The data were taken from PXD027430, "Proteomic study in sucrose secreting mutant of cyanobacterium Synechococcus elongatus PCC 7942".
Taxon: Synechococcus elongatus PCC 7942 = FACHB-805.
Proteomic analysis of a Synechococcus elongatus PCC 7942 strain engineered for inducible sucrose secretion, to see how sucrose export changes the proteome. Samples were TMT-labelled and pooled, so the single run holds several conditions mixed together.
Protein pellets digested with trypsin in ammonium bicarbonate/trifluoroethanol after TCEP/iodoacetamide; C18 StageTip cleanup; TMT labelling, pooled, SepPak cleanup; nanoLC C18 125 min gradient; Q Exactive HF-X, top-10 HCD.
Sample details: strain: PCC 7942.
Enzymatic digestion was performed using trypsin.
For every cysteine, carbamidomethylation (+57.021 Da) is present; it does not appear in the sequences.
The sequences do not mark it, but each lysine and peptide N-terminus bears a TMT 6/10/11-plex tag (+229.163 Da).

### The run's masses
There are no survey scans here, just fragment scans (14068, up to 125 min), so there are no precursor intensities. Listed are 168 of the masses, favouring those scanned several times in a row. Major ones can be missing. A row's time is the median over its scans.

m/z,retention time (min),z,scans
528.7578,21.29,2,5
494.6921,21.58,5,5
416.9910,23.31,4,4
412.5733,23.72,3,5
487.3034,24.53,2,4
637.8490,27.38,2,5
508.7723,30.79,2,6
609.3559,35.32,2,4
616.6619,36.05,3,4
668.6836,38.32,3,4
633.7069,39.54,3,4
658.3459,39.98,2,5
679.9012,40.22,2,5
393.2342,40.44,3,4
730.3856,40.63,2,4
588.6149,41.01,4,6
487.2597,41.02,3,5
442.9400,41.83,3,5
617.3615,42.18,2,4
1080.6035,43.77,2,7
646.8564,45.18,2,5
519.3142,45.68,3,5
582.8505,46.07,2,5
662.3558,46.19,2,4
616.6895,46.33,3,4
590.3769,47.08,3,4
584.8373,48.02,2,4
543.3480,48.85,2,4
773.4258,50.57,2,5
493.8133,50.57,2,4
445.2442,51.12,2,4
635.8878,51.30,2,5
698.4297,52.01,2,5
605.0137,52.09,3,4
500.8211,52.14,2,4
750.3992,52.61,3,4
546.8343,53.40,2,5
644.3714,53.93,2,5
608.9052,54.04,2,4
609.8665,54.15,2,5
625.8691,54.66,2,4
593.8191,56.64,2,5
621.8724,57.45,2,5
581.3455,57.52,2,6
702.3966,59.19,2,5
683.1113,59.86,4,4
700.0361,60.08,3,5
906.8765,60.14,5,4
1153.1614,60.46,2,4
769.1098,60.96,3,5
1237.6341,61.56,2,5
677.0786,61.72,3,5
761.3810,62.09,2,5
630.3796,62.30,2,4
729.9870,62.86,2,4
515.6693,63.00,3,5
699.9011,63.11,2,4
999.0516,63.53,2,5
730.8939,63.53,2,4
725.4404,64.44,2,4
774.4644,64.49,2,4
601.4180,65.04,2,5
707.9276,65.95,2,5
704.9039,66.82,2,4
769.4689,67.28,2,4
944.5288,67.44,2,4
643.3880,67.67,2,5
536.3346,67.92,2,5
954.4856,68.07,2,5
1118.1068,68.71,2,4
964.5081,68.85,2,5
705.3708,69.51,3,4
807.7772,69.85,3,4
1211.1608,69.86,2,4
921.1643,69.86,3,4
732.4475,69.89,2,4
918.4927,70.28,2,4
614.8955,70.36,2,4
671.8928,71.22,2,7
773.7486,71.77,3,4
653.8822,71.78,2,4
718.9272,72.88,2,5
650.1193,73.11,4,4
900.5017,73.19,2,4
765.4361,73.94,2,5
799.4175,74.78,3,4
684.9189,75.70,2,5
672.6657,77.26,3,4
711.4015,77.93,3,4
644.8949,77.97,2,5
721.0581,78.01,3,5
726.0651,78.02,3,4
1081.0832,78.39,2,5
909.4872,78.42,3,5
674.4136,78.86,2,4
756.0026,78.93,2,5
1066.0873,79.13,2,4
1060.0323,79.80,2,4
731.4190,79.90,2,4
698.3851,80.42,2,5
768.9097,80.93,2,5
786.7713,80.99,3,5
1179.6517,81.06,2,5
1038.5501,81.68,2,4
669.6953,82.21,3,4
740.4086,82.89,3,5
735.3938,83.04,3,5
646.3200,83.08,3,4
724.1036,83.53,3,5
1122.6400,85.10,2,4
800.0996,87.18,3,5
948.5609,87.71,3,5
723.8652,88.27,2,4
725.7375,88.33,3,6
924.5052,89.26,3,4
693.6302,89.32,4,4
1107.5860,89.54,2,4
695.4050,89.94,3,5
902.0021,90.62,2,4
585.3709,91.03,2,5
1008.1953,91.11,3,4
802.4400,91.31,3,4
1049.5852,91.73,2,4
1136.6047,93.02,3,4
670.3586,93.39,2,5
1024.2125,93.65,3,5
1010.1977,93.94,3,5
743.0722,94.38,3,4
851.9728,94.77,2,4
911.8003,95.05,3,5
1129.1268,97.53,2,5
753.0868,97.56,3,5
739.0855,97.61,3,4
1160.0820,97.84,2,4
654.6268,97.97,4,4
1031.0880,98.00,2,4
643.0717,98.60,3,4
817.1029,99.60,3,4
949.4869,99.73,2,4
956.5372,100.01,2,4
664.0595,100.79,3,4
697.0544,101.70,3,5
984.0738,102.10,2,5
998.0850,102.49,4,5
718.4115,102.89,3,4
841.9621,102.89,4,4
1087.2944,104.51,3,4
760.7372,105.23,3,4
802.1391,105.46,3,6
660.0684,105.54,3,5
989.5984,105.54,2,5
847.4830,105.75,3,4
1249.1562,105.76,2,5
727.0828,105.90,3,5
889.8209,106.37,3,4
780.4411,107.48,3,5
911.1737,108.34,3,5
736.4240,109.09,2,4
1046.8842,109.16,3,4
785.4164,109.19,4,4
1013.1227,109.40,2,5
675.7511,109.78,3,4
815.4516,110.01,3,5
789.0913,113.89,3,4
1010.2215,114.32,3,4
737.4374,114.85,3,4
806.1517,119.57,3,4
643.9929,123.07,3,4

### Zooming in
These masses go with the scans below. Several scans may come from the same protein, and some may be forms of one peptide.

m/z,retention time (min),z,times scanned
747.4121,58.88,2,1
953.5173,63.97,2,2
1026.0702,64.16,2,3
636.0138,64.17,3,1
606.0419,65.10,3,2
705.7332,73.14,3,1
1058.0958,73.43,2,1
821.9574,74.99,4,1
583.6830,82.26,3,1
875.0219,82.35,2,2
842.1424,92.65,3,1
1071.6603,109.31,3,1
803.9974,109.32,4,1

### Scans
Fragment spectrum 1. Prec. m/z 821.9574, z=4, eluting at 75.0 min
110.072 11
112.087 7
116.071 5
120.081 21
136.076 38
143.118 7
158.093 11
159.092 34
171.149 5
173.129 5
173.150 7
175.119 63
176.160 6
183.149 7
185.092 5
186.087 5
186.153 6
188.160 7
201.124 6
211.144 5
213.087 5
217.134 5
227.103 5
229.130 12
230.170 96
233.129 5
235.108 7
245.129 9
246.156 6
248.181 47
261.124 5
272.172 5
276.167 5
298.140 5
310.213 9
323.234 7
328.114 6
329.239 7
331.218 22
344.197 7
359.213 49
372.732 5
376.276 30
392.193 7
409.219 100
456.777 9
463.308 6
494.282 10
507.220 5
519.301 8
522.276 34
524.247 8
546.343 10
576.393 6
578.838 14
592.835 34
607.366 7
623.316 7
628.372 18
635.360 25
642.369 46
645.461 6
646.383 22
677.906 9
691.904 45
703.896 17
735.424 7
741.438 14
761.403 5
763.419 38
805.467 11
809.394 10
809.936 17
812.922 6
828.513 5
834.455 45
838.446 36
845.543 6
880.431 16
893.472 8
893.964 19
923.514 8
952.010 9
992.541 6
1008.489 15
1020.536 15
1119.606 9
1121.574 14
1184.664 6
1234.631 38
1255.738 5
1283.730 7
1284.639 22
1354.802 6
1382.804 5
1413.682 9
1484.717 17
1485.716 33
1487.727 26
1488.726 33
Identified fragments:
y1 +K	376.28
y3 +LR	645.46
y3 2+	323.23
y5 +AE	845.54
y7 2+ +FV	546.34
y9 2+ +AE	646.38
y10 2+ +D	703.90
y11 2+ +D	761.40
y12 2+ +P	809.94
y13 2+ +G	838.45
y15 2+ +VQ	952.01
b1 +E	359.21
b7 2+	519.30
b8 +F	1184.66
b8 2+	592.84
b9 +V	1283.73
b9 2+	642.37
b10 +V	1382.80
b10 2+	691.90
b11 2+ +V	741.44
b12 2+ +Q	805.47
y5-NH3	828.51
y14-H2O 2+	893.47
y14-NH3 2+	893.96
y16-H2O 2+	992.54
b6-NH3	923.51
a1	331.22
a9	1255.74
a10	1354.80
internal-PDD	328.11
internal-PFV	344.20
imm R-NH3	112.09
imm F	120.08
whole tag	230.17
What it could be:
- EQRPSLPFVVVQGPDDAEFVAELRK 99%
Likely co-fragmented peptide: EYLQAWVDYAR [z=2] - y1 175.12, y2 246.16, y3 409.22, b2 522.28, y4 524.25, y5 623.32, b3 635.36, b4 763.42, y6 809.39, b5 834.46, y7 880.43, y8 1008.49, b6 1020.54, b7 1119.61, y9 1121.57, b8 1234.63, y10 1284.64

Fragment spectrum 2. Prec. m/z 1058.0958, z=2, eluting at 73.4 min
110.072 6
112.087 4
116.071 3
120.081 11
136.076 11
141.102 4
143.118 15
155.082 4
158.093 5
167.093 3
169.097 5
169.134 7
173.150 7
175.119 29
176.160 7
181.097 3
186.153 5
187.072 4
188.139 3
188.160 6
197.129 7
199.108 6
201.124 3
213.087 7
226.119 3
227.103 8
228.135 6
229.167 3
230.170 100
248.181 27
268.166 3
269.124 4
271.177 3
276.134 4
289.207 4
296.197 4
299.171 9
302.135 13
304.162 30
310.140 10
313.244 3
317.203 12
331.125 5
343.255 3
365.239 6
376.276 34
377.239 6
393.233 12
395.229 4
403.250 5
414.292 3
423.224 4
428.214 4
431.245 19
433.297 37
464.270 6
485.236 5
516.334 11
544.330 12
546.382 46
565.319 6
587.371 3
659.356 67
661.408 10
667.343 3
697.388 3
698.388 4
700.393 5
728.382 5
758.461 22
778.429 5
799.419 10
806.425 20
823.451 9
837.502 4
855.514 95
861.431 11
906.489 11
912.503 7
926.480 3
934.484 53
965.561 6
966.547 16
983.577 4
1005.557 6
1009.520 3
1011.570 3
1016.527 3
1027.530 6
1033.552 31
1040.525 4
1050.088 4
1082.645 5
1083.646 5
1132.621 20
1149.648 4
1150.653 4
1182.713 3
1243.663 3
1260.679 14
Identified fragments:
y1 +K	376.28
y2 +G	433.30
y3 +I	546.38
y4 +D	661.41
y5 +P	758.46
y6 +P	855.51
y7 +Q	983.58
y8 +V	1082.65
b1 +S	317.20
b2 +N	431.25
b3 +L	544.33
b4 +D	659.36
b5 +F	806.43
b6 +Q	934.48
b7 +V	1033.55
b8 +V	1132.62
b9 +Q	1260.68
y6-H2O	837.50
y7-H2O	965.56
y7-NH3	966.55
b7-NH3	1016.53
b9-NH3	1243.66
a1	289.21
a2	403.25
a3	516.33
a5	778.43
a6	906.49
a7	1005.56
internal-PD	213.09
internal-QP	226.12
internal-NL	228.14
internal-FQ	276.13
internal-PPD	310.14
internal-PPDI	423.22
imm F	120.08
whole tag	230.17
y8 iso1	1083.65
What it could be:
- SNLDFQVVQPPDIGK 99%
Likely co-fragmented peptide: YATYALVAGNTEVLDER [z=2] - y1 175.12, y2 304.16, b2 464.27, b3 565.32, b4 728.38, b5 799.42, y7 861.43, b6 912.50, b7 1011.57

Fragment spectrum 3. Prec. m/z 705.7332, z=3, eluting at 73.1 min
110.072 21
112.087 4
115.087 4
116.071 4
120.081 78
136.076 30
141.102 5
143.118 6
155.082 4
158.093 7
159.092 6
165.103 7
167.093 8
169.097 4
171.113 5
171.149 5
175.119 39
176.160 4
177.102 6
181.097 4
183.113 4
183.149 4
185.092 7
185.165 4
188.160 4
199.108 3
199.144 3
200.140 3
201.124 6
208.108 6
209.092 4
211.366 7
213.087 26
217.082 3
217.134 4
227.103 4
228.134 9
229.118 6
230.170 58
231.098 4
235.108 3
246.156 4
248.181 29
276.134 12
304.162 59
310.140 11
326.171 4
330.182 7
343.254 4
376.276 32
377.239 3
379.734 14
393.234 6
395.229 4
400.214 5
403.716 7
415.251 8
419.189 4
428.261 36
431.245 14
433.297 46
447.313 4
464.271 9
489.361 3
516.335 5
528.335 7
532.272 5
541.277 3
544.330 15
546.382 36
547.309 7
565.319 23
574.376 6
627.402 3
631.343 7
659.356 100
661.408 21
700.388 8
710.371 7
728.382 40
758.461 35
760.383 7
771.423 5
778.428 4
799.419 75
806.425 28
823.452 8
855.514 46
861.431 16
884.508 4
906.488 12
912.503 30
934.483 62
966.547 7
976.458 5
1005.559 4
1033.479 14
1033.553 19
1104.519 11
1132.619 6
The same neutral mass as scan 2, at another charge and at about the same time. Shared peaks include that scan's b7, b8, y1, y2, y3, y4, y5 and y6.
Identified fragments:
y1 +K	376.28
y2 +G	433.30
y3 +I	546.38
y4 +D	661.41
y5 +P	758.46
y5 2+	379.73
y6 +P	855.51
y6 2+	428.26
b2 +SN	431.25
b3 +L	544.33
b4 +D	659.36
b5 +F	806.43
b6 +Q	934.48
b7 +V	1033.55
b8 +V	1132.62
y7-NH3	966.55
a3	516.34
a5	778.43
a6	906.49
a7	1005.56
internal-IG-CO	143.12
internal-IG	171.11
internal-VV-CO	171.15
internal-PD-CO	185.09
internal-VV	199.14
internal-NL-CO	200.14
internal-LD-CO	201.12
internal-PD	213.09
internal-NL	228.13
internal-LD	229.12
internal-FQ	276.13
internal-PPD	310.14
internal-PDI	326.17
imm F	120.08
whole tag	230.17
What it could be:
- SNLDFQVVQPPDIGK 99%

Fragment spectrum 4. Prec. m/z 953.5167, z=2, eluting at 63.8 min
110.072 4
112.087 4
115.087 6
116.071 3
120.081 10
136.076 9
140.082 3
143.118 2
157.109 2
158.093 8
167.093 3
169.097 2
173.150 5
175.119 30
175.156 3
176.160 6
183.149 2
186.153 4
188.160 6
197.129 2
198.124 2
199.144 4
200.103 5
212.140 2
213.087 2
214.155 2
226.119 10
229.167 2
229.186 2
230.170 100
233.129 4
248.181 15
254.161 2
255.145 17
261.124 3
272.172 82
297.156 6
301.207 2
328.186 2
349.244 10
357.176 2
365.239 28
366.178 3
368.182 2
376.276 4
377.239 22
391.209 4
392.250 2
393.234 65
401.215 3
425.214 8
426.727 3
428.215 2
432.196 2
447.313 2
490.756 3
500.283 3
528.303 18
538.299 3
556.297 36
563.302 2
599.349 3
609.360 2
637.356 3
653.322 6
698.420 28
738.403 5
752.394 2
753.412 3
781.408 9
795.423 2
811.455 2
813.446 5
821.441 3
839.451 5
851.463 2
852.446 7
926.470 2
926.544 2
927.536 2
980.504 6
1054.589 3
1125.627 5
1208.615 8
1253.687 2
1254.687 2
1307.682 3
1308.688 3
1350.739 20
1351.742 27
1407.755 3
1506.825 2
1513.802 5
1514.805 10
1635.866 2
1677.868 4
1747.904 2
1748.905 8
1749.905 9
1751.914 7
Identified fragments:
y1 +R	175.12
y2 +P	272.17
y3 +E	401.22
y4 +V	500.28
y5 +V	599.35
y6 +V	698.42
y7 +D	813.45
y9 +QI	1054.59
y10 +A	1125.63
y11 +Q	1253.69
y12 +P	1350.74
y13 +Y	1513.80
b1 +Y	393.23
b2 +Y	556.30
b4 +PQ	781.41
b5 +A	852.45
b6 +Q	980.50
b8 +ID	1208.62
b9 +V	1307.68
y1-H2O	157.11
y1-NH3	158.09
y2-H2O	254.16
y2-NH3	255.15
a1	365.24
a2	528.30
a4	753.41
internal-PQ-CO	198.12
internal-VV	199.14
internal-QA	200.10
internal-PQ	226.12
internal-YP-CO	233.13
internal-YP	261.12
internal-PQA	297.16
internal-IDV	328.19
internal-QID	357.18
internal-PQAQ	425.21
internal-AQID	428.22
internal-PQAQI	538.30
internal-PQAQID	653.32
imm R-NH3	112.09
imm Y	136.08
whole tag	230.17
y11 iso1	1254.69
b9 iso1	1308.69
y12 iso1	1351.74
What it could be:
- YYPQAQIDVVVEPR 99%

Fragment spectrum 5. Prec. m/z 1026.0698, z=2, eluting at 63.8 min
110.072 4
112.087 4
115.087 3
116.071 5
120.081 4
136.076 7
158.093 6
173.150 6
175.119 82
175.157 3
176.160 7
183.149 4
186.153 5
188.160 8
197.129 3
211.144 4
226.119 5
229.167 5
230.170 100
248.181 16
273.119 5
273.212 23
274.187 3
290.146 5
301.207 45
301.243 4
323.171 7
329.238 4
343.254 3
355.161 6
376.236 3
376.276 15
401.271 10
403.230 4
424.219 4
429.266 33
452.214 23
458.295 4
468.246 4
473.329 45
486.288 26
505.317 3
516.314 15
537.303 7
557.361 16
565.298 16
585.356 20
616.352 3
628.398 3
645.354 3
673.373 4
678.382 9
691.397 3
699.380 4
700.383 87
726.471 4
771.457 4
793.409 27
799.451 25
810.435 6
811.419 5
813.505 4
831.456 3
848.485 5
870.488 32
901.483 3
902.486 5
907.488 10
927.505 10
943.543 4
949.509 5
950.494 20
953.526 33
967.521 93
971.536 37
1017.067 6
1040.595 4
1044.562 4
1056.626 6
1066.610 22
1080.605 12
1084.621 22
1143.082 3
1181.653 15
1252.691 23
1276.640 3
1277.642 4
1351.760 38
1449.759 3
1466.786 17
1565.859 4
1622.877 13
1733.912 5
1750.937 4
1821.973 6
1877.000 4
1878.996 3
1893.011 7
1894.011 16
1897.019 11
Identified fragments:
y1 +R	175.12
y2 +D	290.15
y3 +I	403.23
y4 +I	516.31
y5 +E	645.35
y8 +PPQ	967.52
y9 +I	1080.61
y11 +AT	1252.69
y12 +V	1351.76
y13 +D	1466.79
y14 +V	1565.86
y15 +G	1622.88
y16 +Q	1750.94
b1 +A	301.21
b2 +Q	429.27
b3 +G	486.29
b4 +V	585.36
b5 +D	700.38
b6 +V	799.45
b7 +A	870.49
b8 +T	971.54
b9 +I	1084.62
y1-NH3	158.09
y2-NH3	273.12
y8-H2O	949.51
y8-NH3	950.49
y13-NH3	1449.76
y16-NH3	1733.91
b8-H2O	953.53
b9-H2O	1066.61
a1	273.21
a2	401.27
a3	458.30
a4	557.36
a6	771.46
a8	943.54
a9	1056.63
prec-H2O 2+	1017.07
internal-IP-CO	183.15
internal-IP	211.14
internal-PQ	226.12
internal-PPQ	323.17
internal-PQE	355.16
internal-PPQE	452.21
internal-PQEI	468.25
internal-PPQEI	565.30
internal-PPQEII	678.38
imm R-NH3	112.09
whole tag	230.17
What it could be:
- AQGVDVATIPPQEIIDR 99%

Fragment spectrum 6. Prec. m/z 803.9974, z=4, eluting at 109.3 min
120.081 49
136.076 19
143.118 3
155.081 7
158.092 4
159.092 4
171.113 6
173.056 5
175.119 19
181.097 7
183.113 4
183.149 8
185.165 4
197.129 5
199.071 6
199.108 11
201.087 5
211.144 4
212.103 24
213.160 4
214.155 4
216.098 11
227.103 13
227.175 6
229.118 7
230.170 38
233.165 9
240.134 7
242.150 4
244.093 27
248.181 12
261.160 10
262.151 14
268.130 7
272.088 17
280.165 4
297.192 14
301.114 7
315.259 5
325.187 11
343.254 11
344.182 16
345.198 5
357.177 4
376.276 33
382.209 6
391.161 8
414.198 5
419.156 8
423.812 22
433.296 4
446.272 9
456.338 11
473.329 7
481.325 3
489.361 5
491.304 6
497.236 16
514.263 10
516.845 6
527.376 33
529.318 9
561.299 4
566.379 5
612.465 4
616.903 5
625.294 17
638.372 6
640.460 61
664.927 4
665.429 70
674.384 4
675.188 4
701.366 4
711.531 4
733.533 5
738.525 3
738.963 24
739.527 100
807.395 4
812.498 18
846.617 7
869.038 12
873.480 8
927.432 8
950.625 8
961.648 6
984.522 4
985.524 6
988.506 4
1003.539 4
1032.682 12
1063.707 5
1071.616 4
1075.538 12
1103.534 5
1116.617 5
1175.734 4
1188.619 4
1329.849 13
Identified fragments:
y1 +K	376.28
y2 +K	733.53
y3 +L	846.62
y3 2+	423.81
y4 +D	961.65
y4 2+	481.33
y5 +A	1032.68
y5 2+	516.85
y6 2+ +V	566.38
y7 2+ +T	616.90
y8 +P	1329.85
y8 2+	665.43
y9 2+ +F	738.96
y10 2+ +F	812.50
y11 2+ +L	869.04
b1 +I	343.25
b2 +L	456.34
b3 +A	527.38
b4 +L	640.46
b5 +V	739.53
b8 +PGG	950.63
b9 +I	1063.71
a1	315.26
a4	612.47
a5	711.53
internal-GI-CO	143.12
internal-PG	155.08
internal-GI	171.11
internal-GD	173.06
internal-PT-H2O	181.10
internal-LV-CO	185.17
internal-VP	197.13
internal-PT	199.11
internal-PGG	212.10
internal-LV	213.16
internal-QI-CO	214.16
internal-DQ-CO	216.10
internal-IL	227.18
internal-DL	229.12
internal-LF-CO	233.17
internal-QI	242.15
internal-DQ	244.09
internal-LF	261.16
internal-GDQ	301.11
internal-PGGI	325.19
internal-DQI	357.18
internal-PGGIG	382.21
internal-IGDQ	414.20
internal-PGGIGD	497.24
imm F	120.08
whole tag	230.17
What it could be:
- ILALVPGGIGDQILFFPTVADLKK 99%

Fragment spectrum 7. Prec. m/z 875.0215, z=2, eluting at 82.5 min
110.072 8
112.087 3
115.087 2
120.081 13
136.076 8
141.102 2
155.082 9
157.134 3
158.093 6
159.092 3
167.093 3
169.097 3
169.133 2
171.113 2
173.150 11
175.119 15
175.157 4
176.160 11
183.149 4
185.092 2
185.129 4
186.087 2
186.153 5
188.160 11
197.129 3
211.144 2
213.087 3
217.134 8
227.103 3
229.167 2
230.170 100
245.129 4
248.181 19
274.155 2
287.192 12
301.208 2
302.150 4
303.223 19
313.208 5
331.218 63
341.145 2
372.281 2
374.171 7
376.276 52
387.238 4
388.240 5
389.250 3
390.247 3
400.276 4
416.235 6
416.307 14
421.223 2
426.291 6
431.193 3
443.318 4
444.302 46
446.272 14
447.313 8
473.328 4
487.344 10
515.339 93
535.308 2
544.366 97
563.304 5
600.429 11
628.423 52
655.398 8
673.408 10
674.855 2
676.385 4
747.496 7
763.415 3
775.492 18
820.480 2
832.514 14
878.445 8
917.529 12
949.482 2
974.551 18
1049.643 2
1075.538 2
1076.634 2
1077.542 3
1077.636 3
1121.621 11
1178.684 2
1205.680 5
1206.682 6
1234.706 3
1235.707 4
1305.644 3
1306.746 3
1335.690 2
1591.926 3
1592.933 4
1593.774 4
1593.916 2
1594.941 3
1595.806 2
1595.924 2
Identified fragments:
y1 +K	376.28
y2 +A	447.31
y3 +P	544.37
y4 +E	673.41
y5 +F	820.48
y6 +P	917.53
y7 +G	974.55
y8 +F	1121.62
y9 +L	1234.71
b1 +T	331.22
b2 +I	444.30
b3 +A	515.34
b4 +L	628.42
b5 +F	775.49
b6 +G	832.51
b8 +PF	1076.63
b9 +E	1205.68
y4-H2O	655.40
b2-H2O	426.29
a1	303.22
a2	416.31
a3	487.34
a4	600.43
a5	747.50
internal-PA-CO	141.10
internal-GP	155.08
internal-IA-CO	157.13
internal-PA	169.10
internal-IA	185.13
internal-PF-CO	217.13
internal-EP	227.10
internal-PF	245.13
internal-FGP	302.15
internal-PFE	374.17
internal-GPFE	431.19
imm F	120.08
whole tag	230.17
b8 iso1	1077.64
b9 iso1	1206.68
y9 iso1	1235.71
What it could be:
- TIALFGPFEPAK 99%
Likely co-fragmented peptide: GEFLSDAQLDALSR [z=2] - y1 175.12, b2 416.24, y4 446.27, b3 563.30, b4 676.39, b5 763.42, b6 878.45, b7 949.48, y10 1075.54, b8 1077.54, y12 1335.69

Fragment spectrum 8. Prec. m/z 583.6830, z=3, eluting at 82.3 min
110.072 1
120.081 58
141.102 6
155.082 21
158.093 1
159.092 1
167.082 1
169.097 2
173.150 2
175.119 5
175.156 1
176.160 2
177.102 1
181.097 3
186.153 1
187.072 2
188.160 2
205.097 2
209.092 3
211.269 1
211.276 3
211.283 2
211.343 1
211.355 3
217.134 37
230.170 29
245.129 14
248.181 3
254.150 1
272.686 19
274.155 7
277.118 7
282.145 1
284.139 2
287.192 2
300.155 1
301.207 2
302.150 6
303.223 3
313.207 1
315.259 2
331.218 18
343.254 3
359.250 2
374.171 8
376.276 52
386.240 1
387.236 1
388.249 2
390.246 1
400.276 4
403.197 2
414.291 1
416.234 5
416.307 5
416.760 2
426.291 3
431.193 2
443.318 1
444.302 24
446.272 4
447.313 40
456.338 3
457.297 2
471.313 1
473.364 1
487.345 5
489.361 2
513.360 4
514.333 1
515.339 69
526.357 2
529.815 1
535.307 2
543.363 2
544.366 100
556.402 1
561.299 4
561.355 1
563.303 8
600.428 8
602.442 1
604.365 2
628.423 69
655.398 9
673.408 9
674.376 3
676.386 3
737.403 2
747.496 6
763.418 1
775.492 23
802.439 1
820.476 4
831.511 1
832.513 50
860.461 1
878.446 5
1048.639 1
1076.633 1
Same neutral mass as scan 7, at another charge and at about the same time. Recurring here: that scan's b5, b6, b8, y1, y2, y3, y4 and y5.
Identified fragments:
y1 +K	376.28
y2 +A	447.31
y3 +P	544.37
y3 2+	272.69
y4 +E	673.41
y5 +F	820.48
b1 +T	331.22
b2 +I	444.30
b3 +A	515.34
b4 +L	628.42
b5 +F	775.49
b6 +G	832.51
b8 +PF	1076.63
y1-NH3	359.25
y3-H2O	526.36
y4-H2O	655.40
b2-H2O	426.29
a1	303.22
a2	416.31
a3	487.35
a4	600.43
a5	747.50
a8	1048.64
internal-PA-CO	141.10
internal-GP	155.08
internal-PA	169.10
internal-FG-CO	177.10
internal-FG	205.10
internal-PF-CO	217.13
internal-PF	245.13
internal-FE	277.12
internal-FGP	302.15
internal-PFE	374.17
internal-GPFE	431.19
imm F	120.08
whole tag	230.17
What it could be:
- TIALFGPFEPAK 99%

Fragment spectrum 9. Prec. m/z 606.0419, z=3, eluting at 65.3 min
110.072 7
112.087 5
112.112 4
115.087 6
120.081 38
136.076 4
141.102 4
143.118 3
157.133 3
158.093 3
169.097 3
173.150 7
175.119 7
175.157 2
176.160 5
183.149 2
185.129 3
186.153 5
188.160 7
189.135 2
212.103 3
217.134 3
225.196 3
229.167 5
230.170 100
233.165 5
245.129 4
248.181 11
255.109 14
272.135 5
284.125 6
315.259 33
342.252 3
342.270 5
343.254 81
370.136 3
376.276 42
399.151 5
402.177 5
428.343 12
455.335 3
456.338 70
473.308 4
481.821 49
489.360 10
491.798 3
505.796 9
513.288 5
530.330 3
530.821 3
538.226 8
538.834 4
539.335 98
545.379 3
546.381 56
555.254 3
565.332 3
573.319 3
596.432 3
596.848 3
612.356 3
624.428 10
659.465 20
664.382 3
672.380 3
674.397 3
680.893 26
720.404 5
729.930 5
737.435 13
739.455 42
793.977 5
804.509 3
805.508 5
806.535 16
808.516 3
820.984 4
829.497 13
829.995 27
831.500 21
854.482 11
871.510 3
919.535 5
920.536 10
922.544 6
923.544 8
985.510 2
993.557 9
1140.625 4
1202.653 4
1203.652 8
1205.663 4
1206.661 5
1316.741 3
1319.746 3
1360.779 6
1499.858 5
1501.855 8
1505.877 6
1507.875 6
Identified fragments:
y1 +K	376.28
y2 +I	489.36
y3 +G	546.38
y4 +I	659.47
y5 +F	806.54
y6 2+ +R	481.82
y7 2+ +D	539.34
y8 2+ +D	596.85
y10 +PA	1360.78
y10 2+	680.89
y11 2+ +L	737.44
b1 +L	343.25
b2 +L	456.34
b4 +PA	624.43
b5 +D	739.46
b6 +D	854.48
b7 2+ +R	505.80
b10 2+ +FIG	664.38
y6-NH3 2+	473.31
y7-H2O 2+	530.33
y7-NH3 2+	530.82
y10-NH3 2+	672.38
b7-NH3	993.56
b8-NH3	1140.63
a1	315.26
a2	428.34
a4	596.43
internal-PA-CO	141.10
internal-PA	169.10
internal-DR	272.14
internal-PAD	284.13
internal-PADD	399.15
internal-PADDR	555.25
imm R-NH3	112.09
imm F	120.08
whole tag	230.17
What it could be:
- LLPADDRFIGIK 99%

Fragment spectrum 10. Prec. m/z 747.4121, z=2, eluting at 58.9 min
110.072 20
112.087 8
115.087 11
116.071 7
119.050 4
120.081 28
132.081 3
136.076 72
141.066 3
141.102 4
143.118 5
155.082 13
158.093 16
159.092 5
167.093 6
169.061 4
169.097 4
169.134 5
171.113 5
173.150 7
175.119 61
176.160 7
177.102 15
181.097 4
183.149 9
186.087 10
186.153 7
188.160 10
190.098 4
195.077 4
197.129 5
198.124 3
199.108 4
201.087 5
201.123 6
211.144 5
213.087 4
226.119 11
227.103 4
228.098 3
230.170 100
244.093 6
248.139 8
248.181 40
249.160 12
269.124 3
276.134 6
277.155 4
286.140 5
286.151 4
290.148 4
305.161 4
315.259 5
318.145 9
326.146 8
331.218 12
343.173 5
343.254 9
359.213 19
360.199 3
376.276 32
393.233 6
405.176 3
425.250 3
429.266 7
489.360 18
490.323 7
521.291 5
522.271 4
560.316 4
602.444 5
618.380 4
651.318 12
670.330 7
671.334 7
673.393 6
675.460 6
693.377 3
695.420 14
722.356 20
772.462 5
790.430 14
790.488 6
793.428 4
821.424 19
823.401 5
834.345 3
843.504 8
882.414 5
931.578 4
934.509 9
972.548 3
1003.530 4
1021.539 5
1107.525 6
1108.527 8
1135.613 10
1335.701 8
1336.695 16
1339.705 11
Identified fragments:
y1 +R	175.12
y3 +GQ	360.20
y5 +SL	560.32
y6 +L	673.39
y7 +V	772.46
y8 +A	843.50
y9 +E	972.55
y10 +Y	1135.61
b1 +E	359.21
b2 +Y	522.27
b3 +E	651.32
b4 +A	722.36
b5 +V	821.42
b6 +L	934.51
b7 +S	1021.54
y1-NH3	158.09
y2-NH3	286.15
y3-NH3	343.17
b7-H2O	1003.53
a1	331.22
a5	793.43
imm R-NH3	112.09
imm Y	136.08
whole tag	230.17
What it could be:
- EYEAVLSLGQR 99%

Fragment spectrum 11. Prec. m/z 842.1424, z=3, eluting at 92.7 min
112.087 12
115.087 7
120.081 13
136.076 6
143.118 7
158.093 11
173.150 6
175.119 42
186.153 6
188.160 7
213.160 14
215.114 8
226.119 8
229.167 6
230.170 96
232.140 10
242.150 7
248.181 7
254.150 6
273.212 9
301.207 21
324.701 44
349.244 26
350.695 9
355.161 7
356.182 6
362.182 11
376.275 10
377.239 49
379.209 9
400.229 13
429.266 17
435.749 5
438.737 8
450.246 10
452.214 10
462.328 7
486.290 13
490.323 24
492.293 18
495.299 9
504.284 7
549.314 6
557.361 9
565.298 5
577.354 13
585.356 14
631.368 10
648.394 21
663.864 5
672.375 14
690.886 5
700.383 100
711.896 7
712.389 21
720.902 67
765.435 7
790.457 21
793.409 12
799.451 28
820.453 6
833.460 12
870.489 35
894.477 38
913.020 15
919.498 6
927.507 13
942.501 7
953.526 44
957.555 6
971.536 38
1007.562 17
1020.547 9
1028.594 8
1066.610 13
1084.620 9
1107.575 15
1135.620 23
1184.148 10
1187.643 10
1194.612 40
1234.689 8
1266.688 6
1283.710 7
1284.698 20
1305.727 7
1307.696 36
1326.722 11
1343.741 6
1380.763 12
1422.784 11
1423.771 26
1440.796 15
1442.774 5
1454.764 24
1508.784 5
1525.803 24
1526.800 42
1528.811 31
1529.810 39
Relative to scan 5, the neutral mass is about 473.28 Da heavier. Recurring here: scan 5's b3, b4, b5, b6, b7, b8, b9 and y1. Shifted by that mass: that scan's y8 to 1440.80 (y12 here).
Identified fragments:
y1 +R	175.12
y2 +G	232.14
y3 +F	379.21
y4 +L	492.29
y5 +R	648.39
y5 2+	324.70
y8 2+ +IID	495.30
y11 +PQE	1343.74
y11 2+	672.38
y12 +P	1440.80
y12 2+	720.90
y16 2+	913.02
b1 +A	301.21
b2 +Q	429.27
b3 +G	486.29
b4 +V	585.36
b5 +D	700.38
b6 +V	799.45
b7 +A	870.49
b8 +T	971.54
b9 +I	1084.62
y1-NH3	158.09
y2-NH3	215.11
y3-NH3	362.18
y5-NH3	631.37
y11-NH3	1326.72
y11-NH3 2+	663.86
y12-H2O	1422.78
y12-NH3	1423.77
y12-H2O 2+	711.90
y12-NH3 2+	712.39
b8-H2O	953.53
b9-H2O	1066.61
a1	273.21
a4	557.36
internal-PQ	226.12
internal-PQE	355.16
internal-PPQE	452.21
internal-PPQEI	565.30
imm R-NH3	112.09
imm F	120.08
whole tag	230.17
What it could be:
- AQGVDVATIPPQEIIDRLFGR 99%
Likely co-fragmented peptide: FLSSTELQVAFGR [z=2] - y4 450.25, b2 490.32, y5 549.31, b3 577.35, b5 765.44, y7 790.46, b6 894.48, y8 919.50, b7 1007.56, y9 1020.55, y10 1107.58, b8 1135.62, y11 1194.61, b9 1234.69, b10 1305.73, y12 1307.70

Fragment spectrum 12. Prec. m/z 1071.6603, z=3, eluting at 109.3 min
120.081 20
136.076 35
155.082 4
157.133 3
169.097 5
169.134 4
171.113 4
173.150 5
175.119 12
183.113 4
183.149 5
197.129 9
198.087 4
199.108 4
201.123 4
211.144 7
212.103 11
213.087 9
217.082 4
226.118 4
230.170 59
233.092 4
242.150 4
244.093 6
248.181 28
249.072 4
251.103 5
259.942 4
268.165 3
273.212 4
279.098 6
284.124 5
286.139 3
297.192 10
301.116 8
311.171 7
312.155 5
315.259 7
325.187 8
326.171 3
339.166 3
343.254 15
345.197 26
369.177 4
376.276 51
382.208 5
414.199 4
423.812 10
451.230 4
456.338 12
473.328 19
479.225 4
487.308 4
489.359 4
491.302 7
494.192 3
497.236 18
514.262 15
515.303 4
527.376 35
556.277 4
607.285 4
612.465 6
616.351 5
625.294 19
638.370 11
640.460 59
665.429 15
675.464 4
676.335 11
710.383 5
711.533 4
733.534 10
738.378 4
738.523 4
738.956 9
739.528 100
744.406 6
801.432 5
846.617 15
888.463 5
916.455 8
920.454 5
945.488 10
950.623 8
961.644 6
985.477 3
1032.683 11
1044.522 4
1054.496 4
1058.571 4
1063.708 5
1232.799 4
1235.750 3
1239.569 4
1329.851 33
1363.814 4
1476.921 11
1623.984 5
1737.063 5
Same neutral mass as scan 6, in a different charge state and at about the same time. Recurring here: scan 6's y2, y3, y3 2+, y4, y5, y8, y8 2+ and y9 2+.
Identified fragments:
y1 +K	376.28
y2 +K	733.53
y3 +L	846.62
y3 2+	423.81
y4 +D	961.64
y5 +A	1032.68
y7 +TV	1232.80
y8 +P	1329.85
y8 2+	665.43
y9 2+ +F	738.96
y10 +F	1623.98
b1 +I	343.25
b2 +L	456.34
b3 +A	527.38
b4 +L	640.46
b5 +V	739.53
b8 +PGG	950.62
b9 +I	1063.71
b11 +GD	1235.75
b12 +Q	1363.81
b15 +ILF	1737.06
a1	315.26
a4	612.47
a5	711.53
internal-PG	155.08
internal-VP-CO	169.13
internal-GI	171.11
internal-TV-H2O	183.11
internal-VP	197.13
internal-PT	199.11
internal-TV	201.12
internal-PGG	212.10
internal-QI	242.15
internal-DQ	244.09
internal-IGD	286.14
internal-GDQ	301.12
internal-VPGG	311.17
internal-PGGI	325.19
internal-PGGIG	382.21
internal-IGDQ	414.20
internal-PGGIGD	497.24
imm F	120.08
whole tag	230.17
What it could be:
- ILALVPGGIGDQILFFPTVADLKK 99%

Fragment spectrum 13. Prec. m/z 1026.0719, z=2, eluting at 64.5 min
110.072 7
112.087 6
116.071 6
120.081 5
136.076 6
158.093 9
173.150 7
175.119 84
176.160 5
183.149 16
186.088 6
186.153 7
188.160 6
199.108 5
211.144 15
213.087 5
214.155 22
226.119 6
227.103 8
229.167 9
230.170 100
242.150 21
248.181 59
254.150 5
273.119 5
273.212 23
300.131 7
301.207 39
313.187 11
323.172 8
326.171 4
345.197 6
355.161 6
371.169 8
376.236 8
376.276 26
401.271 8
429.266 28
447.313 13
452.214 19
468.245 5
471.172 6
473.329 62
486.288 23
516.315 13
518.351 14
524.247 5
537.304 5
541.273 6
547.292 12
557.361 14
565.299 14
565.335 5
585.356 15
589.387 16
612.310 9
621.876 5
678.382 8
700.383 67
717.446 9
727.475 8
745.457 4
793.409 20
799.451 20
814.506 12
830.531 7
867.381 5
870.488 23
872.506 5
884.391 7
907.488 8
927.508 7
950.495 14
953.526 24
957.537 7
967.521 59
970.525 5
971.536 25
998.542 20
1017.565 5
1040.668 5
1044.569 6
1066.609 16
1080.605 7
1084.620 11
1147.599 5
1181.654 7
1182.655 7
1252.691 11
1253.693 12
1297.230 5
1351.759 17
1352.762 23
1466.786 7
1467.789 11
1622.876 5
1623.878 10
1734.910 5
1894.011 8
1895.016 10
Same precursor as scan 5. The peaks in common include scan 5's y1, y4, y8, y9, y11, y12, y13 and y15.
Identified fragments:
y1 +R	175.12
y4 +IID	516.32
y8	967.52
y9 +I	1080.61
y11 +AT	1252.69
y12 +V	1351.76
y13 +D	1466.79
y15 +GV	1622.88
b1 +A	301.21
b2 +Q	429.27
b3 +G	486.29
b4 +V	585.36
b5 +D	700.38
b6 +V	799.45
b7 +A	870.49
b8 +T	971.54
b9 +I	1084.62
y1-NH3	158.09
y2-NH3	273.12
y8-NH3	950.50
b8-H2O	953.53
b9-H2O	1066.61
a1	273.21
a2	401.27
a4	557.36
prec-NH3 2+	1017.57
internal-PPQ	323.17
internal-PQE	355.16
internal-PPQE	452.21
internal-PQEI	468.25
internal-PPQEI	565.30
internal-PPQEII	678.38
imm R-NH3	112.09
whole tag	230.17
y11 iso1	1253.69
y12 iso1	1352.76
y13 iso1	1467.79
What it could be:
- AQGVDVATIPPQEIIDR 99%

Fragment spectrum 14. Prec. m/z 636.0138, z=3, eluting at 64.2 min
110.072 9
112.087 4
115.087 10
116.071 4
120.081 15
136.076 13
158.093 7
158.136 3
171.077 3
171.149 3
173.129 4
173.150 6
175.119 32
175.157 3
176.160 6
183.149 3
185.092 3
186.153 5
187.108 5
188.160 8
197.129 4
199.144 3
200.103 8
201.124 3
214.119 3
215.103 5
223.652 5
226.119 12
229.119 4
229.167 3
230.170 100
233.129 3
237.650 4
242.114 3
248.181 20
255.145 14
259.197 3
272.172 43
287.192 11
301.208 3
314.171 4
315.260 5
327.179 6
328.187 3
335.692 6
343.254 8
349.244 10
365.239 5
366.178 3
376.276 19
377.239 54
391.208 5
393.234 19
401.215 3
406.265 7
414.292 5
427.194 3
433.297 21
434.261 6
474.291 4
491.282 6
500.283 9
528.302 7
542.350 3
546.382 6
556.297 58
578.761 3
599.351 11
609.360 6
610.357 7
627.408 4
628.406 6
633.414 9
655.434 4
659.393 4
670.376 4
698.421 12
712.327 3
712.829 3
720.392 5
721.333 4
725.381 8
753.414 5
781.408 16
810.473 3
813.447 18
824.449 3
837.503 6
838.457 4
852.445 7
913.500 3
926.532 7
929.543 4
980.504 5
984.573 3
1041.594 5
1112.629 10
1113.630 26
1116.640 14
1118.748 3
Same neutral mass as scan 4, in a different charge state and at about the same time. Shared peaks include that scan's b6, y1, y2, y3, y4, y5, y6 and y7.
Identified fragments:
y1 +R	175.12
y2 +P	272.17
y3 +E	401.22
y4 +V	500.28
y5 +V	599.35
y6 +V	698.42
y7 +D	813.45
y8 +I	926.53
b1 +Y	393.23
b2 +Y	556.30
b4 +PQ	781.41
b5 +A	852.45
b6 +Q	980.50
y1-NH3	158.09
y2-NH3	255.15
a1	365.24
a2	528.30
a4	753.41
a5	824.45
internal-DVV	314.17
internal-IDV	328.19
imm R-NH3	112.09
imm Y	136.08
whole tag	230.17
What it could be:
- YYPQAQIDVVVEPR 99%
Likely co-fragmented peptide: GFGFSLGK [z=2] - y1 376.28, y2 433.30, b2 434.26, b3 491.28, y3 546.38, y4 633.41, b5 725.38, y6 837.50, y7 984.57

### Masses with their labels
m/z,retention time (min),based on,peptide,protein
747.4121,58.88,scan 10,EYEAVLSLGQR,Uncharacterized protein (Q31QF5)
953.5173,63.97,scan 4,YYPQAQIDVVVEPR,Uncharacterized protein (Q31QF5)
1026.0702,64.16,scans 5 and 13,AQGVDVATIPPQEIIDR,Uncharacterized protein (Q31QF5)
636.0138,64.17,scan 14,YYPQAQIDVVVEPR,Uncharacterized protein (Q31QF5)
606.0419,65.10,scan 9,LLPADDRFIGIK,Uncharacterized protein (Q31QF5)
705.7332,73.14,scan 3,SNLDFQVVQPPDIGK,Uncharacterized protein (Q31QF5)
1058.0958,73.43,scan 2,SNLDFQVVQPPDIGK,Uncharacterized protein (Q31QF5)
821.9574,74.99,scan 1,EQRPSLPFVVVQGPDDAEFVAELRK,Uncharacterized protein (Q31QF5)
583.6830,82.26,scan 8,TIALFGPFEPAK,Uncharacterized protein (Q31QF5)
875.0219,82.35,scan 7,TIALFGPFEPAK,Uncharacterized protein (Q31QF5)
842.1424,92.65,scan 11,AQGVDVATIPPQEIIDRLFGR,Uncharacterized protein (Q31QF5)
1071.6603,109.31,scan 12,ILALVPGGIGDQILFFPTVADLKK,Uncharacterized protein (Q31QF5)
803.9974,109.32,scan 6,ILALVPGGIGDQILFFPTVADLKK,Uncharacterized protein (Q31QF5)

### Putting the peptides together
- Scans 1, 2, 3, 4, 5, 6, 7, 8, 9, 10, 11, 12, 13 and 14: 9 peptides of Uncharacterized protein (Synpcc7942_0682, Q31QF5). These scans cover residues 3-40, 79-89, 207-246 and 275-319 of its 319 residues.